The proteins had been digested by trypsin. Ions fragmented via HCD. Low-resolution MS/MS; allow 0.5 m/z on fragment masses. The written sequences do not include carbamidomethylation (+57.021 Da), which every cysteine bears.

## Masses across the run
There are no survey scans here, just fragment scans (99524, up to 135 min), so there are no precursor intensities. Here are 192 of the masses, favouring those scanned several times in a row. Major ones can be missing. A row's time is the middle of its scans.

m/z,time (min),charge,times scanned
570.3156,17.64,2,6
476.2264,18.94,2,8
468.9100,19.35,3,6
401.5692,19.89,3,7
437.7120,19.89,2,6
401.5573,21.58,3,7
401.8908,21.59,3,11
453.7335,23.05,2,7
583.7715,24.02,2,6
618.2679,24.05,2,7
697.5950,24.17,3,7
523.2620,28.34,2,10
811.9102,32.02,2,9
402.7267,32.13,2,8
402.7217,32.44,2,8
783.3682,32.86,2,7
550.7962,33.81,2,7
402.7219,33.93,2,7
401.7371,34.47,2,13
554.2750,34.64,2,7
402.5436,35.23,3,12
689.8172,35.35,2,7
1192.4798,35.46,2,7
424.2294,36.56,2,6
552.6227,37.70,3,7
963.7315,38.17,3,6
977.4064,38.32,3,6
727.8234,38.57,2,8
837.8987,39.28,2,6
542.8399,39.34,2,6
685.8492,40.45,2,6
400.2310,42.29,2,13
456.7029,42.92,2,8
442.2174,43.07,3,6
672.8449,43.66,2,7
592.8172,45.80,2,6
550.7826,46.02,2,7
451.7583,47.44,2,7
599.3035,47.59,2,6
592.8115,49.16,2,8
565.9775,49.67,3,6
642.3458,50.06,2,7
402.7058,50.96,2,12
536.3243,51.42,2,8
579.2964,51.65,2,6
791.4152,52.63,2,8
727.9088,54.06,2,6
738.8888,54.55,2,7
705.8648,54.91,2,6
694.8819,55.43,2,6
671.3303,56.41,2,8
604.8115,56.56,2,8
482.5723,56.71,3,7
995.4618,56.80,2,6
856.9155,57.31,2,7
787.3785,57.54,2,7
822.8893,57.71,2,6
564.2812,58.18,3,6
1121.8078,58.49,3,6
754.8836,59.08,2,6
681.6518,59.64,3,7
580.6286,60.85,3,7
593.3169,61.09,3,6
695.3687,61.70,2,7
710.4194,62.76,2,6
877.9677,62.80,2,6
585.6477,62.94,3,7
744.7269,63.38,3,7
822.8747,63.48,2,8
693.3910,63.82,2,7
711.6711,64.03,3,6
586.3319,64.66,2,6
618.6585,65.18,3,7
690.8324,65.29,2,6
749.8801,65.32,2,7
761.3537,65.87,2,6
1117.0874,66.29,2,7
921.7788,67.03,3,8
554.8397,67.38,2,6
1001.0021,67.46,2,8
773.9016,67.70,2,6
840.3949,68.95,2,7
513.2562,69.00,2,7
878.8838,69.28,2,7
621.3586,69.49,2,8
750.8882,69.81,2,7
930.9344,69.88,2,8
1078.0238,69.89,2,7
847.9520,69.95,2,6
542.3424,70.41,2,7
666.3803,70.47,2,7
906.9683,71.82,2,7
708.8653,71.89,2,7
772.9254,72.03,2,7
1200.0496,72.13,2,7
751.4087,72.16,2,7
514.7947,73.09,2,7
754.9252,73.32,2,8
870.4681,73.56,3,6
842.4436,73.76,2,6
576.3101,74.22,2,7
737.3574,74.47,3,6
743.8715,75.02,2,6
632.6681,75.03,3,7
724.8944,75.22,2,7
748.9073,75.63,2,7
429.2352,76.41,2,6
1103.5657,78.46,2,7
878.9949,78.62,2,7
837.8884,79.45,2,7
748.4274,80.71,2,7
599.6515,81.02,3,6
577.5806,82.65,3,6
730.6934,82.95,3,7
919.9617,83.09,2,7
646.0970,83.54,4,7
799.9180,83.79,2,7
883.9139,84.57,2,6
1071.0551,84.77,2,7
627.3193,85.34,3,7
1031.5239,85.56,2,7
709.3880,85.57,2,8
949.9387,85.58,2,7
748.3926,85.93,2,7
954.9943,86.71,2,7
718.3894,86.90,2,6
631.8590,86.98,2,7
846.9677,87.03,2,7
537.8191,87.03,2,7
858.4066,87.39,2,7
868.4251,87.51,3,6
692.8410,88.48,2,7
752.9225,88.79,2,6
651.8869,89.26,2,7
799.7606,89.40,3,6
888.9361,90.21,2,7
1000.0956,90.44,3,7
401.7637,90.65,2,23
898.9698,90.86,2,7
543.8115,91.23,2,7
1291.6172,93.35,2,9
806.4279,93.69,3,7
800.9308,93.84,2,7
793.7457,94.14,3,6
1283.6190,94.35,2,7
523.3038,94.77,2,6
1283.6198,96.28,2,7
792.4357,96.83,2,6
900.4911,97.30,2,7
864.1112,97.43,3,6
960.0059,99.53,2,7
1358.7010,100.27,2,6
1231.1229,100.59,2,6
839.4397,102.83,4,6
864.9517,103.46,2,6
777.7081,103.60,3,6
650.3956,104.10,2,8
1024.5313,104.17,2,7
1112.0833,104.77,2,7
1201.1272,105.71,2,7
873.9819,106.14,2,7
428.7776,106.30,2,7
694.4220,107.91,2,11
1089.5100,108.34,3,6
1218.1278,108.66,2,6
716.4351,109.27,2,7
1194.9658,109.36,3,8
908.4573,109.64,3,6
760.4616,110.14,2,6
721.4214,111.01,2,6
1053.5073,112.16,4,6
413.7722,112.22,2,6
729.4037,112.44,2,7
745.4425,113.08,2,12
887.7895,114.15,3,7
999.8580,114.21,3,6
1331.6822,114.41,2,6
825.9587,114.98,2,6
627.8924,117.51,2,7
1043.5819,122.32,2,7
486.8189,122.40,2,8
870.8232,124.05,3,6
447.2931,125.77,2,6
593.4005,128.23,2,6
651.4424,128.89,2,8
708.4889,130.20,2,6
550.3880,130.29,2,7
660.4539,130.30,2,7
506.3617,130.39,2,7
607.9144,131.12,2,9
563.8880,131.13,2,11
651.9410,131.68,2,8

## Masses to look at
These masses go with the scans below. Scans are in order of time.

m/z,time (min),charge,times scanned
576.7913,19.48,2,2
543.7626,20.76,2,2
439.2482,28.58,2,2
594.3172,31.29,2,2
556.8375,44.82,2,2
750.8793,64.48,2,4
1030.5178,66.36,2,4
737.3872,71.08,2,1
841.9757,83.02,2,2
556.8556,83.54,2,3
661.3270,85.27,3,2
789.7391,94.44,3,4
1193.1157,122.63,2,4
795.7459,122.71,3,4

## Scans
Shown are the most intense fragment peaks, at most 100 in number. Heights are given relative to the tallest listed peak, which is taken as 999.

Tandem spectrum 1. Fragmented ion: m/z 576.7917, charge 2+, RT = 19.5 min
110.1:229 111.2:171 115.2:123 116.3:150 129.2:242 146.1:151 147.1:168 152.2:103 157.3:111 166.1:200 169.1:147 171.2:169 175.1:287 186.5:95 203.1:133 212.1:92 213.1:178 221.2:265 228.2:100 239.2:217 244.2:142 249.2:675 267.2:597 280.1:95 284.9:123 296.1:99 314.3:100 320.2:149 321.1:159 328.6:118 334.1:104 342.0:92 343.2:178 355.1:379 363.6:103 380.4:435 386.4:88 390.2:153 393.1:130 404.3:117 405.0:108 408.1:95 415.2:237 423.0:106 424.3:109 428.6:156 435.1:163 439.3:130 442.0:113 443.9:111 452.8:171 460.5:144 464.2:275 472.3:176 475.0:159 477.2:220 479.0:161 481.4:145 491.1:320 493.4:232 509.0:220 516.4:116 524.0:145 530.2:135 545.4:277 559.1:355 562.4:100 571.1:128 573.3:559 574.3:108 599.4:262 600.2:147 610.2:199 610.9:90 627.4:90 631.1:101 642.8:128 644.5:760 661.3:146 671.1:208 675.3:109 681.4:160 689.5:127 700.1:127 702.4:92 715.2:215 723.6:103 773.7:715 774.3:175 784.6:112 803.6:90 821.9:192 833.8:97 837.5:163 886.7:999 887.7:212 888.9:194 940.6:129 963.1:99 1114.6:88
Fragment assignments: 886.7 -> y9 | 644.5 -> y7 | 773.7 -> y8 | 249.2 -> b2-H2O | 267.2 -> b2 | 573.3 -> y6 | 380.4 -> b3 | 175.1 -> y1 | 110.1 -> H immonium | 239.2 -> a2 | 887.7 -> y9 isotope | 574.3 -> y6 isotope | 228.2 -> y2-H2O | 562.4 -> b5-H2O
Proposed sequence: EHIEAAAQGAR
Posterior probability: 0.70

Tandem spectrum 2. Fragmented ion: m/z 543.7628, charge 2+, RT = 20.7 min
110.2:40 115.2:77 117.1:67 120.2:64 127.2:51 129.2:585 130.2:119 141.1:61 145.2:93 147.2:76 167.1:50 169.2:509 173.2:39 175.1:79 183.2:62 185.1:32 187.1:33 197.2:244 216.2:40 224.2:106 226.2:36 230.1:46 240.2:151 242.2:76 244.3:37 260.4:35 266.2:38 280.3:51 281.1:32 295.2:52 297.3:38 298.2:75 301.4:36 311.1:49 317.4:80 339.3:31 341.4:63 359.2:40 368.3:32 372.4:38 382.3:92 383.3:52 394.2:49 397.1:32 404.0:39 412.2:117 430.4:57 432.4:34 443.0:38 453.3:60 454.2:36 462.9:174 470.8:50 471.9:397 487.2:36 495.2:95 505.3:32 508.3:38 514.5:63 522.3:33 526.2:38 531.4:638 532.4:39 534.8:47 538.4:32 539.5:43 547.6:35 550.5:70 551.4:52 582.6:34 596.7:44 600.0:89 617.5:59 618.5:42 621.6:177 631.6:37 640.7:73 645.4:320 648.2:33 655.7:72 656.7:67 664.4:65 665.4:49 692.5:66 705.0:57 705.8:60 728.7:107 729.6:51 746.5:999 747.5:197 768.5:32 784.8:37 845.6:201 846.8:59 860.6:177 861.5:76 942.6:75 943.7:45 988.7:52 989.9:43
Fragment assignments: 746.5 -> y7 | 531.4 -> y5 | 471.9 -> y9^2 | 645.4 -> y6 | 845.6 -> y8 | 747.5 -> y7 isotope | 462.9 -> y9-H2O^2 | 224.2 -> b3-H2O | 145.2 -> b2 | 242.2 -> b3 | 942.6 -> y9 | 117.1 -> a2 | 692.5 -> b8-H2O | 846.8 -> y8 isotope | 127.2 -> b2-H2O | 943.7 -> y9 isotope | 532.4 -> y5 isotope | 538.4 -> b6-H2O
Proposed sequence: GSPVTNPGSDR
Posterior probability: 0.99

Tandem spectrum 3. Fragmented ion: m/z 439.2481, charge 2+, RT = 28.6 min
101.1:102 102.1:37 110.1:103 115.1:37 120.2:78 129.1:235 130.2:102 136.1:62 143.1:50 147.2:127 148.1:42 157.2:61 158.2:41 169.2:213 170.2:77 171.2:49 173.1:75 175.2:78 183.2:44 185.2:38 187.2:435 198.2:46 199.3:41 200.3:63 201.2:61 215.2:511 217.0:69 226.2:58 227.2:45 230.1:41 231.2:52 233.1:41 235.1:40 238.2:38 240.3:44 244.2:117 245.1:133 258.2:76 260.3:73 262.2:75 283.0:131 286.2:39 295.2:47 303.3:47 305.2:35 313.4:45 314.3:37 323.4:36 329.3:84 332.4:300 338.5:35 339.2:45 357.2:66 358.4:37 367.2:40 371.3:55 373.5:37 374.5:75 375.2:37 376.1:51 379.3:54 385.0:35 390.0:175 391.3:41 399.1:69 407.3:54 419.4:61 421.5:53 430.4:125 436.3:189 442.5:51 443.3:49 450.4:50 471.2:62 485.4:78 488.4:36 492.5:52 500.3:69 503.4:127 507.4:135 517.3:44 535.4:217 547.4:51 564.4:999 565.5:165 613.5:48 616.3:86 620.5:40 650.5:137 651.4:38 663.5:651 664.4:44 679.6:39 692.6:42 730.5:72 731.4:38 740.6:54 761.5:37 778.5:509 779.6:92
Fragment assignments: 564.4 -> y5 | 663.5 -> y6 | 215.2 -> b2 | 778.5 -> y7 | 187.2 -> a2 | 332.4 -> y6^2 | 129.1 -> y1-H2O | 390.0 -> y7^2 | 565.5 -> y5 isotope | 507.4 -> y4 | 283.0 -> y5^2 | 147.2 -> y1 | 430.4 -> p-H2O^2 | 779.6 -> y7 isotope | 120.2 -> F immonium | 371.3 -> b4 | 450.4 -> y3 | 303.3 -> y2 | 664.4 -> y6 isotope | 761.5 -> y7-NH3
Proposed sequence: VDVGGFRK
Posterior probability: 0.99

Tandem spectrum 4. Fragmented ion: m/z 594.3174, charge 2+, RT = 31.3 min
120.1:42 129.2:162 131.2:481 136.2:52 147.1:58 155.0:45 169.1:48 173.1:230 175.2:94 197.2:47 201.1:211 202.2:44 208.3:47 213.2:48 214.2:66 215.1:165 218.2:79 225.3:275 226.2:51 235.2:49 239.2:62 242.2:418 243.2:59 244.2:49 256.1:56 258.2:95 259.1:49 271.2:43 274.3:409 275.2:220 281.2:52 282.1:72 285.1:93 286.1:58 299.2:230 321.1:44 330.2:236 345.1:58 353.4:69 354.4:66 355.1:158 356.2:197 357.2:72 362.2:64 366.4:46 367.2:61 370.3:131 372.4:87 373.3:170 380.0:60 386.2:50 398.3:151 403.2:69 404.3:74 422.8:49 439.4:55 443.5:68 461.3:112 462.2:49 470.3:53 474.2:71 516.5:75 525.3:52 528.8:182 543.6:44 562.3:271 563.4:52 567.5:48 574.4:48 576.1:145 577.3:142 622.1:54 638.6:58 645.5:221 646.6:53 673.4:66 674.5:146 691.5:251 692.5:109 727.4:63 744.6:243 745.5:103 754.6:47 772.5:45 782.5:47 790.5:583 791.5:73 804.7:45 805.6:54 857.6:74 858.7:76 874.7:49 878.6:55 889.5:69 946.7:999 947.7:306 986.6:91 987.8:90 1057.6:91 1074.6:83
Fragment assignments: 946.7 -> y10 | 790.5 -> y8 | 242.2 -> b2 | 947.7 -> y10 isotope | 225.3 -> b2-NH3 | 562.3 -> y6 | 691.5 -> y7 | 330.2 -> y3-NH3 | 299.2 -> b3 | 201.1 -> y2-NH3 | 528.8 -> y11-H2O^2 | 129.2 -> y1-H2O | 398.3 -> b4 | 370.3 -> a4 | 461.3 -> y5 | 692.5 -> y7 isotope | 1057.6 -> y11-NH3 | 1074.6 -> y11 | 218.2 -> y2 | 404.3 -> y4 | 791.5 -> y8 isotope | 282.1 -> b3-NH3 | 889.5 -> y9 | 214.2 -> a2 | 673.4 -> y7-H2O | 727.4 -> b7 | 147.1 -> y1 | 281.2 -> b3-H2O | 563.4 -> y6 isotope | 386.2 -> y4-H2O | 772.5 -> y8-H2O | 271.2 -> a3
Proposed sequence: LQGVVETGGEAK
Posterior probability: 0.98

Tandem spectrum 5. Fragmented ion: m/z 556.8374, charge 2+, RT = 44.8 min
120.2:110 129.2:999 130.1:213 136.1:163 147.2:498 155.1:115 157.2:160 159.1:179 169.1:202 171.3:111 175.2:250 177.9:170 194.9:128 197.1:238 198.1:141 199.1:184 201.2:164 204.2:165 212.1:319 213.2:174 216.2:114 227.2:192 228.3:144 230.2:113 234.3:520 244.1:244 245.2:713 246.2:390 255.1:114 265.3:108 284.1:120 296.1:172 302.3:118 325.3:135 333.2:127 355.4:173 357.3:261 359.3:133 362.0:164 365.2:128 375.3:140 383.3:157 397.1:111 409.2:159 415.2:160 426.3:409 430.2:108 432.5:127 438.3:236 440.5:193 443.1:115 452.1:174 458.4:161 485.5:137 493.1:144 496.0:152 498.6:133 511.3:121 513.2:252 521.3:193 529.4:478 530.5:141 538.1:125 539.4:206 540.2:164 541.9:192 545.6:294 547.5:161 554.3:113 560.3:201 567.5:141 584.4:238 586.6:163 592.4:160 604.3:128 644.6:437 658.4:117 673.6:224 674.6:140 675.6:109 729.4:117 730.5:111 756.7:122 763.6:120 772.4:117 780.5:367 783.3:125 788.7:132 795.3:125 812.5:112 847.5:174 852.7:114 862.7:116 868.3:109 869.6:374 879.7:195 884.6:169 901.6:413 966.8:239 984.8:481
Fragment assignments: 129.2 -> y1-H2O | 147.2 -> y1 | 984.8 -> y10 | 869.6 -> b9 | 513.2 -> b5 | 244.1 -> y2 | 729.4 -> y7 | 430.2 -> y4
Proposed sequence: KLAAELGVSPK
Posterior probability: 0.30

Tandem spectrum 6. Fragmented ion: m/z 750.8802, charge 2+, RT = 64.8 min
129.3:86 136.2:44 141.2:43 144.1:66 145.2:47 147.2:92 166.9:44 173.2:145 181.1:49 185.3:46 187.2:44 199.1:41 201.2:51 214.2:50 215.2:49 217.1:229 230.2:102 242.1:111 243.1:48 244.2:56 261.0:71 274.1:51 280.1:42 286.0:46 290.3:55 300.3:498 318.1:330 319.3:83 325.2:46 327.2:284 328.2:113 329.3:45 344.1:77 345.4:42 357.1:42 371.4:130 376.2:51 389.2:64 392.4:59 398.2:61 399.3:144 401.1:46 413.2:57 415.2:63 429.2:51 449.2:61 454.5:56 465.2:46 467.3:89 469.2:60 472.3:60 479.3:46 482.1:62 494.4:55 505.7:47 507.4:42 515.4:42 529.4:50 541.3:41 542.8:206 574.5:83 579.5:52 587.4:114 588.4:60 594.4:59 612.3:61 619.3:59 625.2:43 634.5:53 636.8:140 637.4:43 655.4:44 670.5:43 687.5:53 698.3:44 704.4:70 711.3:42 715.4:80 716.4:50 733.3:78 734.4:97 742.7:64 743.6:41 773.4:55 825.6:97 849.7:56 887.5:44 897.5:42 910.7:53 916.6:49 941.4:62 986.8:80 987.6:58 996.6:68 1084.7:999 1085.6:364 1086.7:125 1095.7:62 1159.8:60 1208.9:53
Fragment assignments: 1084.7 -> y10 | 300.3 -> b3-H2O | 1085.6 -> y10 isotope | 318.1 -> b3 | 217.1 -> b2 | 542.8 -> y10^2 | 399.3 -> b4-H2O | 242.1 -> y2-H2O | 147.2 -> y1 | 129.3 -> y1-H2O | 574.5 -> y5 | 389.2 -> a4 | 687.5 -> y6 | 916.6 -> y8 | 670.5 -> y6-NH3 | 199.1 -> b2-H2O
Proposed sequence: TDTVPADNIENAIK
Posterior probability: 0.99

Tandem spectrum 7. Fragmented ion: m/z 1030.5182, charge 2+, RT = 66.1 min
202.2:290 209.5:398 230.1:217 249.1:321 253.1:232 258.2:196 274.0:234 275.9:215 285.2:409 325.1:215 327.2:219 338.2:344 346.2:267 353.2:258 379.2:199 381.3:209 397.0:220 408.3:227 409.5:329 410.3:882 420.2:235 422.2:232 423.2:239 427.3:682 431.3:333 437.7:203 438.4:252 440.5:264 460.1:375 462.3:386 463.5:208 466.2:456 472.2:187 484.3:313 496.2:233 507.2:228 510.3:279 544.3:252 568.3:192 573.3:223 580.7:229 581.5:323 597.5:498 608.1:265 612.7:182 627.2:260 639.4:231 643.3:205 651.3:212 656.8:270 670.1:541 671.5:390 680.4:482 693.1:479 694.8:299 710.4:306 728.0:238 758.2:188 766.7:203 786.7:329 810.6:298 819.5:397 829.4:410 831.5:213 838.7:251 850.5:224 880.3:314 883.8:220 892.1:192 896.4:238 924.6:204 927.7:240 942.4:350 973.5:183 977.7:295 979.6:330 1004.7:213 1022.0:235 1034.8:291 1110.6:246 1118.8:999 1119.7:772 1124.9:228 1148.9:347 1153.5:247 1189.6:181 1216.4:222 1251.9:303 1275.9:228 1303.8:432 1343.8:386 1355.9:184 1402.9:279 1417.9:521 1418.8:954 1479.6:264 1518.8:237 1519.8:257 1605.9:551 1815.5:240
Fragment assignments: 1118.8 -> y10 | 1119.7 -> y10 isotope | 1605.9 -> y15 | 1417.9 -> y13 | 942.4 -> b10 | 338.2 -> b4-H2O | 409.5 -> y3 | 810.6 -> b9-NH3 | 1519.8 -> y14 isotope | 438.4 -> b5-NH3 | 1153.5 -> b12 | 1518.8 -> y14 | 850.5 -> y7 | 1004.7 -> y9-NH3 | 643.3 -> b7 | 924.6 -> b10-H2O
Proposed sequence: LGQGVSTPSDPNGNVDIYVK
Posterior probability: 0.90

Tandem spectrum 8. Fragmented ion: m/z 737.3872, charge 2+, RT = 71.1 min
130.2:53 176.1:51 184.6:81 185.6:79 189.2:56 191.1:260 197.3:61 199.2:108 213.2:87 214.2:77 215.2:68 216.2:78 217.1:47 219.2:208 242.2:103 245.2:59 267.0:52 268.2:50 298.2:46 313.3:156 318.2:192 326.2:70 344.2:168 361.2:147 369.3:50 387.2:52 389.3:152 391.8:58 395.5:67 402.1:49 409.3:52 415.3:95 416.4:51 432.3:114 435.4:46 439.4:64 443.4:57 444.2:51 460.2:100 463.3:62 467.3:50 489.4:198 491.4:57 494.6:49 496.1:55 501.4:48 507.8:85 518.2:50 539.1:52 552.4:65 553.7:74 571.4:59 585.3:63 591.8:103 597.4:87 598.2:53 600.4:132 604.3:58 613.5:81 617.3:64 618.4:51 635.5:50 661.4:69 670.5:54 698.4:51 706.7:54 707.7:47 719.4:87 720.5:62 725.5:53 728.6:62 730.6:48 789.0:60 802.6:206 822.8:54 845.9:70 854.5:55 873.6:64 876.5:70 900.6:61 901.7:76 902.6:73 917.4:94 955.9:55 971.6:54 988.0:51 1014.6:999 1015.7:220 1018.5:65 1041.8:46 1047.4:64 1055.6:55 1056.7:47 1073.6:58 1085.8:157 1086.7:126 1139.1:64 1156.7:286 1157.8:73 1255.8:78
Fragment assignments: 1014.6 -> y9 | 1156.7 -> y11 | 191.1 -> a2 | 1015.7 -> y9 isotope | 219.2 -> b2 | 802.6 -> y7 | 318.2 -> b3 | 1085.8 -> y10 | 389.3 -> b4 or y3 | 1086.7 -> y10 isotope | 432.3 -> a5 | 460.2 -> b5 | 917.4 -> y8 | 507.8 -> y9^2 | 1255.8 -> y12 | 1157.8 -> y11 isotope | 900.6 -> y8-NH3 | 501.4 -> y4-NH3
Proposed sequence: AFVAAPDGVQELTR
Posterior probability: 0.98

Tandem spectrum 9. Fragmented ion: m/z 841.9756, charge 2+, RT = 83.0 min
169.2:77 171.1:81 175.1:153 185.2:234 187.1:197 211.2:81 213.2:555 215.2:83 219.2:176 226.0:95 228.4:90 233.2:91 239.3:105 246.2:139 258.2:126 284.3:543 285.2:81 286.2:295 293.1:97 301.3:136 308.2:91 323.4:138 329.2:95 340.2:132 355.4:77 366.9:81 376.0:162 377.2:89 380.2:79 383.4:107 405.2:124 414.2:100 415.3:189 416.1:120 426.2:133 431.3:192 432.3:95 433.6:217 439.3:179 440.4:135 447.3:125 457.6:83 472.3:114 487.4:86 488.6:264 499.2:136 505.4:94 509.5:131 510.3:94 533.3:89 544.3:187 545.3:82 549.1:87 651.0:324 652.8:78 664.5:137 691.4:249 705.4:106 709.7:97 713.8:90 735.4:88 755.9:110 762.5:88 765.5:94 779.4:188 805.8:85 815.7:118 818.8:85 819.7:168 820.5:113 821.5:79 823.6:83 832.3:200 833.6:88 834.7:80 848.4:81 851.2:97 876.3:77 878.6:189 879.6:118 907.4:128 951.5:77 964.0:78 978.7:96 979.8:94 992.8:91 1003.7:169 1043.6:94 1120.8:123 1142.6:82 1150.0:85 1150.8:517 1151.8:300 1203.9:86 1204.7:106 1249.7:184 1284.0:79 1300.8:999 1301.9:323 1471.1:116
Fragment assignments: 1300.8 -> y12 | 213.2 -> b2 | 284.3 -> b3 | 651.0 -> y12^2 | 1301.9 -> y12 isotope | 185.2 -> a2 | 1003.7 -> y9 | 175.1 -> y1 | 1471.1 -> y14 | 383.4 -> b4 | 1203.9 -> y11 | 355.4 -> a4
Proposed sequence: IVAVPSLGNTQDISLR
Posterior probability: 0.99

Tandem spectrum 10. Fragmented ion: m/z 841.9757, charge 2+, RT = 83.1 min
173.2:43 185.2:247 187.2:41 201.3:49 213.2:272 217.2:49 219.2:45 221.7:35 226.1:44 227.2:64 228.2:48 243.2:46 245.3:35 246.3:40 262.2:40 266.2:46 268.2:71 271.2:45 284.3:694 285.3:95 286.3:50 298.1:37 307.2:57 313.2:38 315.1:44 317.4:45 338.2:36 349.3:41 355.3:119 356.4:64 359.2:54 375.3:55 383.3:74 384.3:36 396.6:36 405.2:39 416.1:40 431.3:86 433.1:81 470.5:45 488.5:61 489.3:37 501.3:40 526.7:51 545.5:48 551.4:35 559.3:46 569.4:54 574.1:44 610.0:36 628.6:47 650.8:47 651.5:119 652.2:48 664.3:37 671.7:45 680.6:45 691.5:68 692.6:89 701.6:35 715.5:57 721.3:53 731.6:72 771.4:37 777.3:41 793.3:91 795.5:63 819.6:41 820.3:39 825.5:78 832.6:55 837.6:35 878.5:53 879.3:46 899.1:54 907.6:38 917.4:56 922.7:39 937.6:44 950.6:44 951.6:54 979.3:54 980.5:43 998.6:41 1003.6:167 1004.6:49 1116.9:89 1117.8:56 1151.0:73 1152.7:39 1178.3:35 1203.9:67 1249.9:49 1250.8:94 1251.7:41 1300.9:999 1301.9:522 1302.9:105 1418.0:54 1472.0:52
Same precursor as scan 9 and at about the same time. The peaks in common include scan 9's b2, b3, b4, y9, y11 and y12.
Fragment assignments: 1300.9 -> y12 | 284.3 -> b3 | 1301.9 -> y12 isotope | 213.2 -> b2 | 185.2 -> a2 | 1003.6 -> y9 | 355.3 -> a4 | 1116.9 -> y10 | 383.3 -> b4 | 731.6 -> y6 | 1203.9 -> y11 | 488.5 -> y4 | 1117.8 -> y10 isotope | 832.6 -> y7 | 375.3 -> y3 | 1004.6 -> y9 isotope | 680.6 -> b7 | 470.5 -> y4-H2O
Proposed sequence: IVAVPSLGNTQDISLR
Posterior probability: 0.99

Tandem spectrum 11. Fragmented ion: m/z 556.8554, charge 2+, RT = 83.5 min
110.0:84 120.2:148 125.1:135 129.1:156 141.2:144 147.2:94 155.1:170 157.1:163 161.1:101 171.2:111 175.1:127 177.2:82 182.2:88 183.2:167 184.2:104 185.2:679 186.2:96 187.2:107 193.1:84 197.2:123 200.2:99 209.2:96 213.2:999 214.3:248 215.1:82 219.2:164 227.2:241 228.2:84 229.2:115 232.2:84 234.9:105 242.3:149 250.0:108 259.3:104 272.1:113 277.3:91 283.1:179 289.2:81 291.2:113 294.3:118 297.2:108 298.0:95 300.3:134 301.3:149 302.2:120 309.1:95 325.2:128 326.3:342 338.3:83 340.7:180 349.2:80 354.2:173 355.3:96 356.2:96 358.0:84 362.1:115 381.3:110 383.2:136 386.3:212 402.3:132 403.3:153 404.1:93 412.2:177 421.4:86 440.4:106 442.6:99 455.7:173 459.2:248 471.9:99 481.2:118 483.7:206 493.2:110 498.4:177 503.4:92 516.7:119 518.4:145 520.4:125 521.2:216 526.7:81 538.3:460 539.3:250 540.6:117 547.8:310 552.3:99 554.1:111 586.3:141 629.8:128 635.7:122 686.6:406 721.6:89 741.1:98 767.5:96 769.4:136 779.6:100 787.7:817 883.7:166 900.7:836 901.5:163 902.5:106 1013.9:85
Fragment assignments: 213.2 -> b2 | 900.7 -> y9 | 787.7 -> y8 | 185.2 -> a2 | 686.6 -> y7 | 326.3 -> b3 | 547.8 -> p-H2O^2 | 403.3 -> y4 | 147.2 -> y1 | 1013.9 -> y10 | 289.2 -> y3
Proposed sequence: VLLTGILNAAK
Posterior probability: 0.99

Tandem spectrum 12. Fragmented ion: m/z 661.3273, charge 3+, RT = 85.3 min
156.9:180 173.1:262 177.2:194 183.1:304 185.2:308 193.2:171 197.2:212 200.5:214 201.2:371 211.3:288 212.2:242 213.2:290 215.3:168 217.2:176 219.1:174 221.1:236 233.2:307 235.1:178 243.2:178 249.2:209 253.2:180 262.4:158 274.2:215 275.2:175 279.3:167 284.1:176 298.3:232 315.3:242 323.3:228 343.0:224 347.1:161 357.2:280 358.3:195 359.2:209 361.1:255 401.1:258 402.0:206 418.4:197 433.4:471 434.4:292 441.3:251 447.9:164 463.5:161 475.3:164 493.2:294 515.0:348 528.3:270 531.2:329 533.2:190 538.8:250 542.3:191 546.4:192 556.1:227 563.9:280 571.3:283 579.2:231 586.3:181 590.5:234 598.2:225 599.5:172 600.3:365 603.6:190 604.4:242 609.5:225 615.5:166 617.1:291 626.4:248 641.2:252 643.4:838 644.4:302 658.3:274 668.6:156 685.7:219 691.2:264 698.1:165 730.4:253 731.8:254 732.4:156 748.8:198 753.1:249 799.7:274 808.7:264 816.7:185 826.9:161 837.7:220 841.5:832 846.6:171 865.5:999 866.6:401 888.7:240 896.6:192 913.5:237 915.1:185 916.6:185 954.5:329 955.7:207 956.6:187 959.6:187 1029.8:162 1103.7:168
Fragment assignments: 865.5 -> y9 | 841.5 -> b7 | 433.4 -> y9^2 | 866.6 -> y9 isotope | 600.3 -> y16^3 | 515.0 -> y10^2 | 954.5 -> b8 | 185.2 -> b2 | 571.3 -> y11^2 | 604.4 -> y6 | 418.4 -> y4 | 347.1 -> y3
Proposed sequence: AIYHLDQLYGFGGEAEAK
Posterior probability: 0.99

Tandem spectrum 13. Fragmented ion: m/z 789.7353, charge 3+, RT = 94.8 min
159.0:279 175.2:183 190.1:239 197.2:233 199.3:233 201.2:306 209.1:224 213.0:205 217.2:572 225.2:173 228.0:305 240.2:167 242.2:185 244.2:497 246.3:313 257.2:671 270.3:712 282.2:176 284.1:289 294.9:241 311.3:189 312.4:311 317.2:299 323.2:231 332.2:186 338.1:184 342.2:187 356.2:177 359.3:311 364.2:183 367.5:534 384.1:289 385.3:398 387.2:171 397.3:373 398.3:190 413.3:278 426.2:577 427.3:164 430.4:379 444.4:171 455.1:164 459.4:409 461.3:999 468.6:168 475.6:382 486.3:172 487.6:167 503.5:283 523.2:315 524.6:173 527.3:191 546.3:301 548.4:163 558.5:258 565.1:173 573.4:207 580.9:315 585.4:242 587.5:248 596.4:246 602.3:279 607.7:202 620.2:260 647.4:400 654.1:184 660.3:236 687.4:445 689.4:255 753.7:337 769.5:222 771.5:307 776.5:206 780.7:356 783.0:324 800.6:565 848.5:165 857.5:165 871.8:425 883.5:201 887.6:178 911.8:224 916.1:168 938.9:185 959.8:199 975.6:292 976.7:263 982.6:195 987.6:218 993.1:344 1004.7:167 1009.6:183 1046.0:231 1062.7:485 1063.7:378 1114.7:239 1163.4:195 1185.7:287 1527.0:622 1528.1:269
Fragment assignments: 270.3 -> b3 | 1527.0 -> y14 | 800.6 -> y7 | 687.4 -> y6 | 871.8 -> y8 | 430.4 -> y4 | 993.1 -> y18^2 | 246.3 -> y2 | 546.3 -> b5 | 317.2 -> y3 | 1185.7 -> y11 | 413.3 -> y4-NH3 | 1528.1 -> y14 isotope | 558.5 -> y5 | 585.4 -> b6-H2O | 1114.7 -> y10 | 911.8 -> y17^2 | 982.6 -> y9-NH3 | 175.2 -> y1
Proposed sequence: VGLLYGTHPEDADQALEQLAAR
Posterior probability: 0.99

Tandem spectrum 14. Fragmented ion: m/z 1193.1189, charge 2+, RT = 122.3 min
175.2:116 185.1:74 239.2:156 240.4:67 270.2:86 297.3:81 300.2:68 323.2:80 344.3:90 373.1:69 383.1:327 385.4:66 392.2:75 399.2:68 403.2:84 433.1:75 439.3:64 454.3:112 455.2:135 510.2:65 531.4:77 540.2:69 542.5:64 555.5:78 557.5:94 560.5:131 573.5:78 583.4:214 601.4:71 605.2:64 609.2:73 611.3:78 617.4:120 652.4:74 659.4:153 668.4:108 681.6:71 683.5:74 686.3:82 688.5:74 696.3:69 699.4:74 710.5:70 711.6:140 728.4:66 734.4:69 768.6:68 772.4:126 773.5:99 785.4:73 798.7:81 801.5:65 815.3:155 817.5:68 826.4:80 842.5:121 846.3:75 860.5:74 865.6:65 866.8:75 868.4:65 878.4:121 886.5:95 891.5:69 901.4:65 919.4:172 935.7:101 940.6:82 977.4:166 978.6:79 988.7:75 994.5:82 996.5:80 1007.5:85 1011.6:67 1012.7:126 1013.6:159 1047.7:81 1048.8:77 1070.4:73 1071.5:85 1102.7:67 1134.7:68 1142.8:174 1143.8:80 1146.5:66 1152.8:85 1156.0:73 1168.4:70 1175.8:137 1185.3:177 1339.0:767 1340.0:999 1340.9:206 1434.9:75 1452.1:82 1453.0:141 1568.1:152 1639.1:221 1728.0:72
Fragment assignments: 1339.0 -> y11 | 583.4 -> b6-H2O | 1142.8 -> y9 | 1013.6 -> y8 | 659.4 -> y5 | 772.4 -> y6 | 175.2 -> y1 | 454.3 -> b5-H2O | 403.2 -> y3 | 1452.1 -> y12 | 1047.7 -> b10 | 1143.8 -> y9 isotope | 996.5 -> y8-NH3 | 573.5 -> a6 | 531.4 -> y4 | 1434.9 -> y12-NH3 | 185.1 -> b2 | 601.4 -> b6 | 385.4 -> y3-H2O | 801.5 -> b8-H2O | 868.4 -> y7-NH3
Proposed sequence: ALEGTEFADLPVEQLIQQLDR
Posterior probability: 0.99

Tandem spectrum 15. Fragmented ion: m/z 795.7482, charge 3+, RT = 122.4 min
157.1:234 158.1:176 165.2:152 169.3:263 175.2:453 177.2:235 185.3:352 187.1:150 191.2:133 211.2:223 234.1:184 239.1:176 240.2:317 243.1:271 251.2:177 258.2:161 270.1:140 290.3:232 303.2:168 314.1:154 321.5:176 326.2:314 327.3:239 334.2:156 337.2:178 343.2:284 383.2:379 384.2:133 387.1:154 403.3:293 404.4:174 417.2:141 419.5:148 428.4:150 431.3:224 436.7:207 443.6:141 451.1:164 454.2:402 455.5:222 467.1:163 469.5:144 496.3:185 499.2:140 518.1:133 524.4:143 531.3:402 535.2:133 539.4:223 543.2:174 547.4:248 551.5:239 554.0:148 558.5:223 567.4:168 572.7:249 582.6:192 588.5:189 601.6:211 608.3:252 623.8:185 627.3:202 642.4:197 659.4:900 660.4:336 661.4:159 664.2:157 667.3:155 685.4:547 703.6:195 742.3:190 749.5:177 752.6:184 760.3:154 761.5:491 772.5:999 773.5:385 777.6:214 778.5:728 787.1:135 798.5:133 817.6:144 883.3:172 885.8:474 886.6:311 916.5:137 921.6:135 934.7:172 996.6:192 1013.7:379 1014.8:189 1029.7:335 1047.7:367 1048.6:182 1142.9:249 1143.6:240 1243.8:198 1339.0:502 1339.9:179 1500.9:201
The same neutral mass as scan 14, in a different charge state and at about the same time. The peaks in common include scan 14's y1, y3, y4, y5, y6, y8, y9 and y11.
Fragment assignments: 772.5 -> y6 | 659.4 -> y5 | 1339.0 -> y11 | 175.2 -> y1 | 531.3 -> y4 | 773.5 -> y6 isotope | 1013.7 -> y8 | 1047.7 -> b10 | 185.3 -> b2 | 660.4 -> y5 isotope | 403.3 -> y3 | 1142.9 -> y9 | 290.3 -> y2 | 1500.9 -> b14 | 1243.8 -> b12 | 642.4 -> y5-NH3 | 996.6 -> y8-NH3 | 1014.8 -> y8 isotope | 1048.6 -> b10 isotope | 1339.9 -> y11 isotope | 524.4 -> b10^2 | 443.6 -> y7^2 | 916.5 -> b9-H2O | 798.5 -> b15-H2O^2
Proposed sequence: ALEGTEFADLPVEQLIQQLDR
Posterior probability: 0.99

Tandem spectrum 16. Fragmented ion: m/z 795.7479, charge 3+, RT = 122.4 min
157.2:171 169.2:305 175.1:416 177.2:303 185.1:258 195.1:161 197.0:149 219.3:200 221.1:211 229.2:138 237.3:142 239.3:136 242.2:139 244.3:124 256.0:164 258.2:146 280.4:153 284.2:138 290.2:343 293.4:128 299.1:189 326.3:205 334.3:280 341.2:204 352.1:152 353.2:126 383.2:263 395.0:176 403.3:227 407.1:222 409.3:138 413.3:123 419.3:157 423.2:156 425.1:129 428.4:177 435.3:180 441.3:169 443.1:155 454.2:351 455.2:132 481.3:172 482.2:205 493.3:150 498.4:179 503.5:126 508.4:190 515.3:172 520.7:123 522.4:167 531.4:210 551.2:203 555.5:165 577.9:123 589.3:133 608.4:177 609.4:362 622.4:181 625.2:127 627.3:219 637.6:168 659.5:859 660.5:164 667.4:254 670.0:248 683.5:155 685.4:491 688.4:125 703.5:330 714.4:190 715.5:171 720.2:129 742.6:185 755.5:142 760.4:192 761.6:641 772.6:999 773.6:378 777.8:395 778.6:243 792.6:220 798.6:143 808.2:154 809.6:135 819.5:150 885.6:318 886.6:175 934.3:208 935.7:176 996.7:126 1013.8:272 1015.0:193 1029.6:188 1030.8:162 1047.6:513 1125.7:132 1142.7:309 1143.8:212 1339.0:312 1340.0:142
The same precursor as scan 15 and at about the same time. Shared peaks include that scan's y2, y3, y4, y5, y6, y8, y9 and y11.
Fragment assignments: 772.6 -> y6 | 659.5 -> y5 | 1047.6 -> b10 | 175.1 -> y1 | 773.6 -> y6 isotope | 290.2 -> y2 | 885.6 -> y7 | 1339.0 -> y11 | 1142.7 -> y9 | 1013.8 -> y8 | 185.1 -> b2 | 670.0 -> y11^2 | 403.3 -> y3 | 1143.8 -> y9 isotope | 531.4 -> y4 | 1015.0 -> y8 isotope | 622.4 -> b12^2 | 886.6 -> y7 isotope | 157.2 -> a2 or y1-H2O | 660.5 -> y5 isotope | 819.5 -> b8 or y14^2 | 1340.0 -> y11 isotope | 755.5 -> y6-NH3 | 1125.7 -> y9-NH3 | 996.7 -> y8-NH3
Proposed sequence: ALEGTEFADLPVEQLIQQLDR
Posterior probability: 0.99

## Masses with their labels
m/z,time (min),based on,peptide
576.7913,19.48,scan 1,EHIEAAAQGAR (uncertain)
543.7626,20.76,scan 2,GSPVTNPGSDR
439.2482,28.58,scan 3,VDVGGFRK
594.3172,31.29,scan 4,LQGVVETGGEAK
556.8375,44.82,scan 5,KLAAELGVSPK (only a guess)
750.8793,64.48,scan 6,TDTVPADNIENAIK
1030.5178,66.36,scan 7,LGQGVSTPSDPNGNVDIYVK
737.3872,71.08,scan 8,AFVAAPDGVQELTR
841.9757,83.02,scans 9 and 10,IVAVPSLGNTQDISLR
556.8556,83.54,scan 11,VLLTGILNAAK
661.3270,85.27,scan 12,AIYHLDQLYGFGGEAEAK
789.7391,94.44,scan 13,VGLLYGTHPEDADQALEQLAAR
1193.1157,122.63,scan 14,ALEGTEFADLPVEQLIQQLDR
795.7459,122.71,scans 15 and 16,ALEGTEFADLPVEQLIQQLDR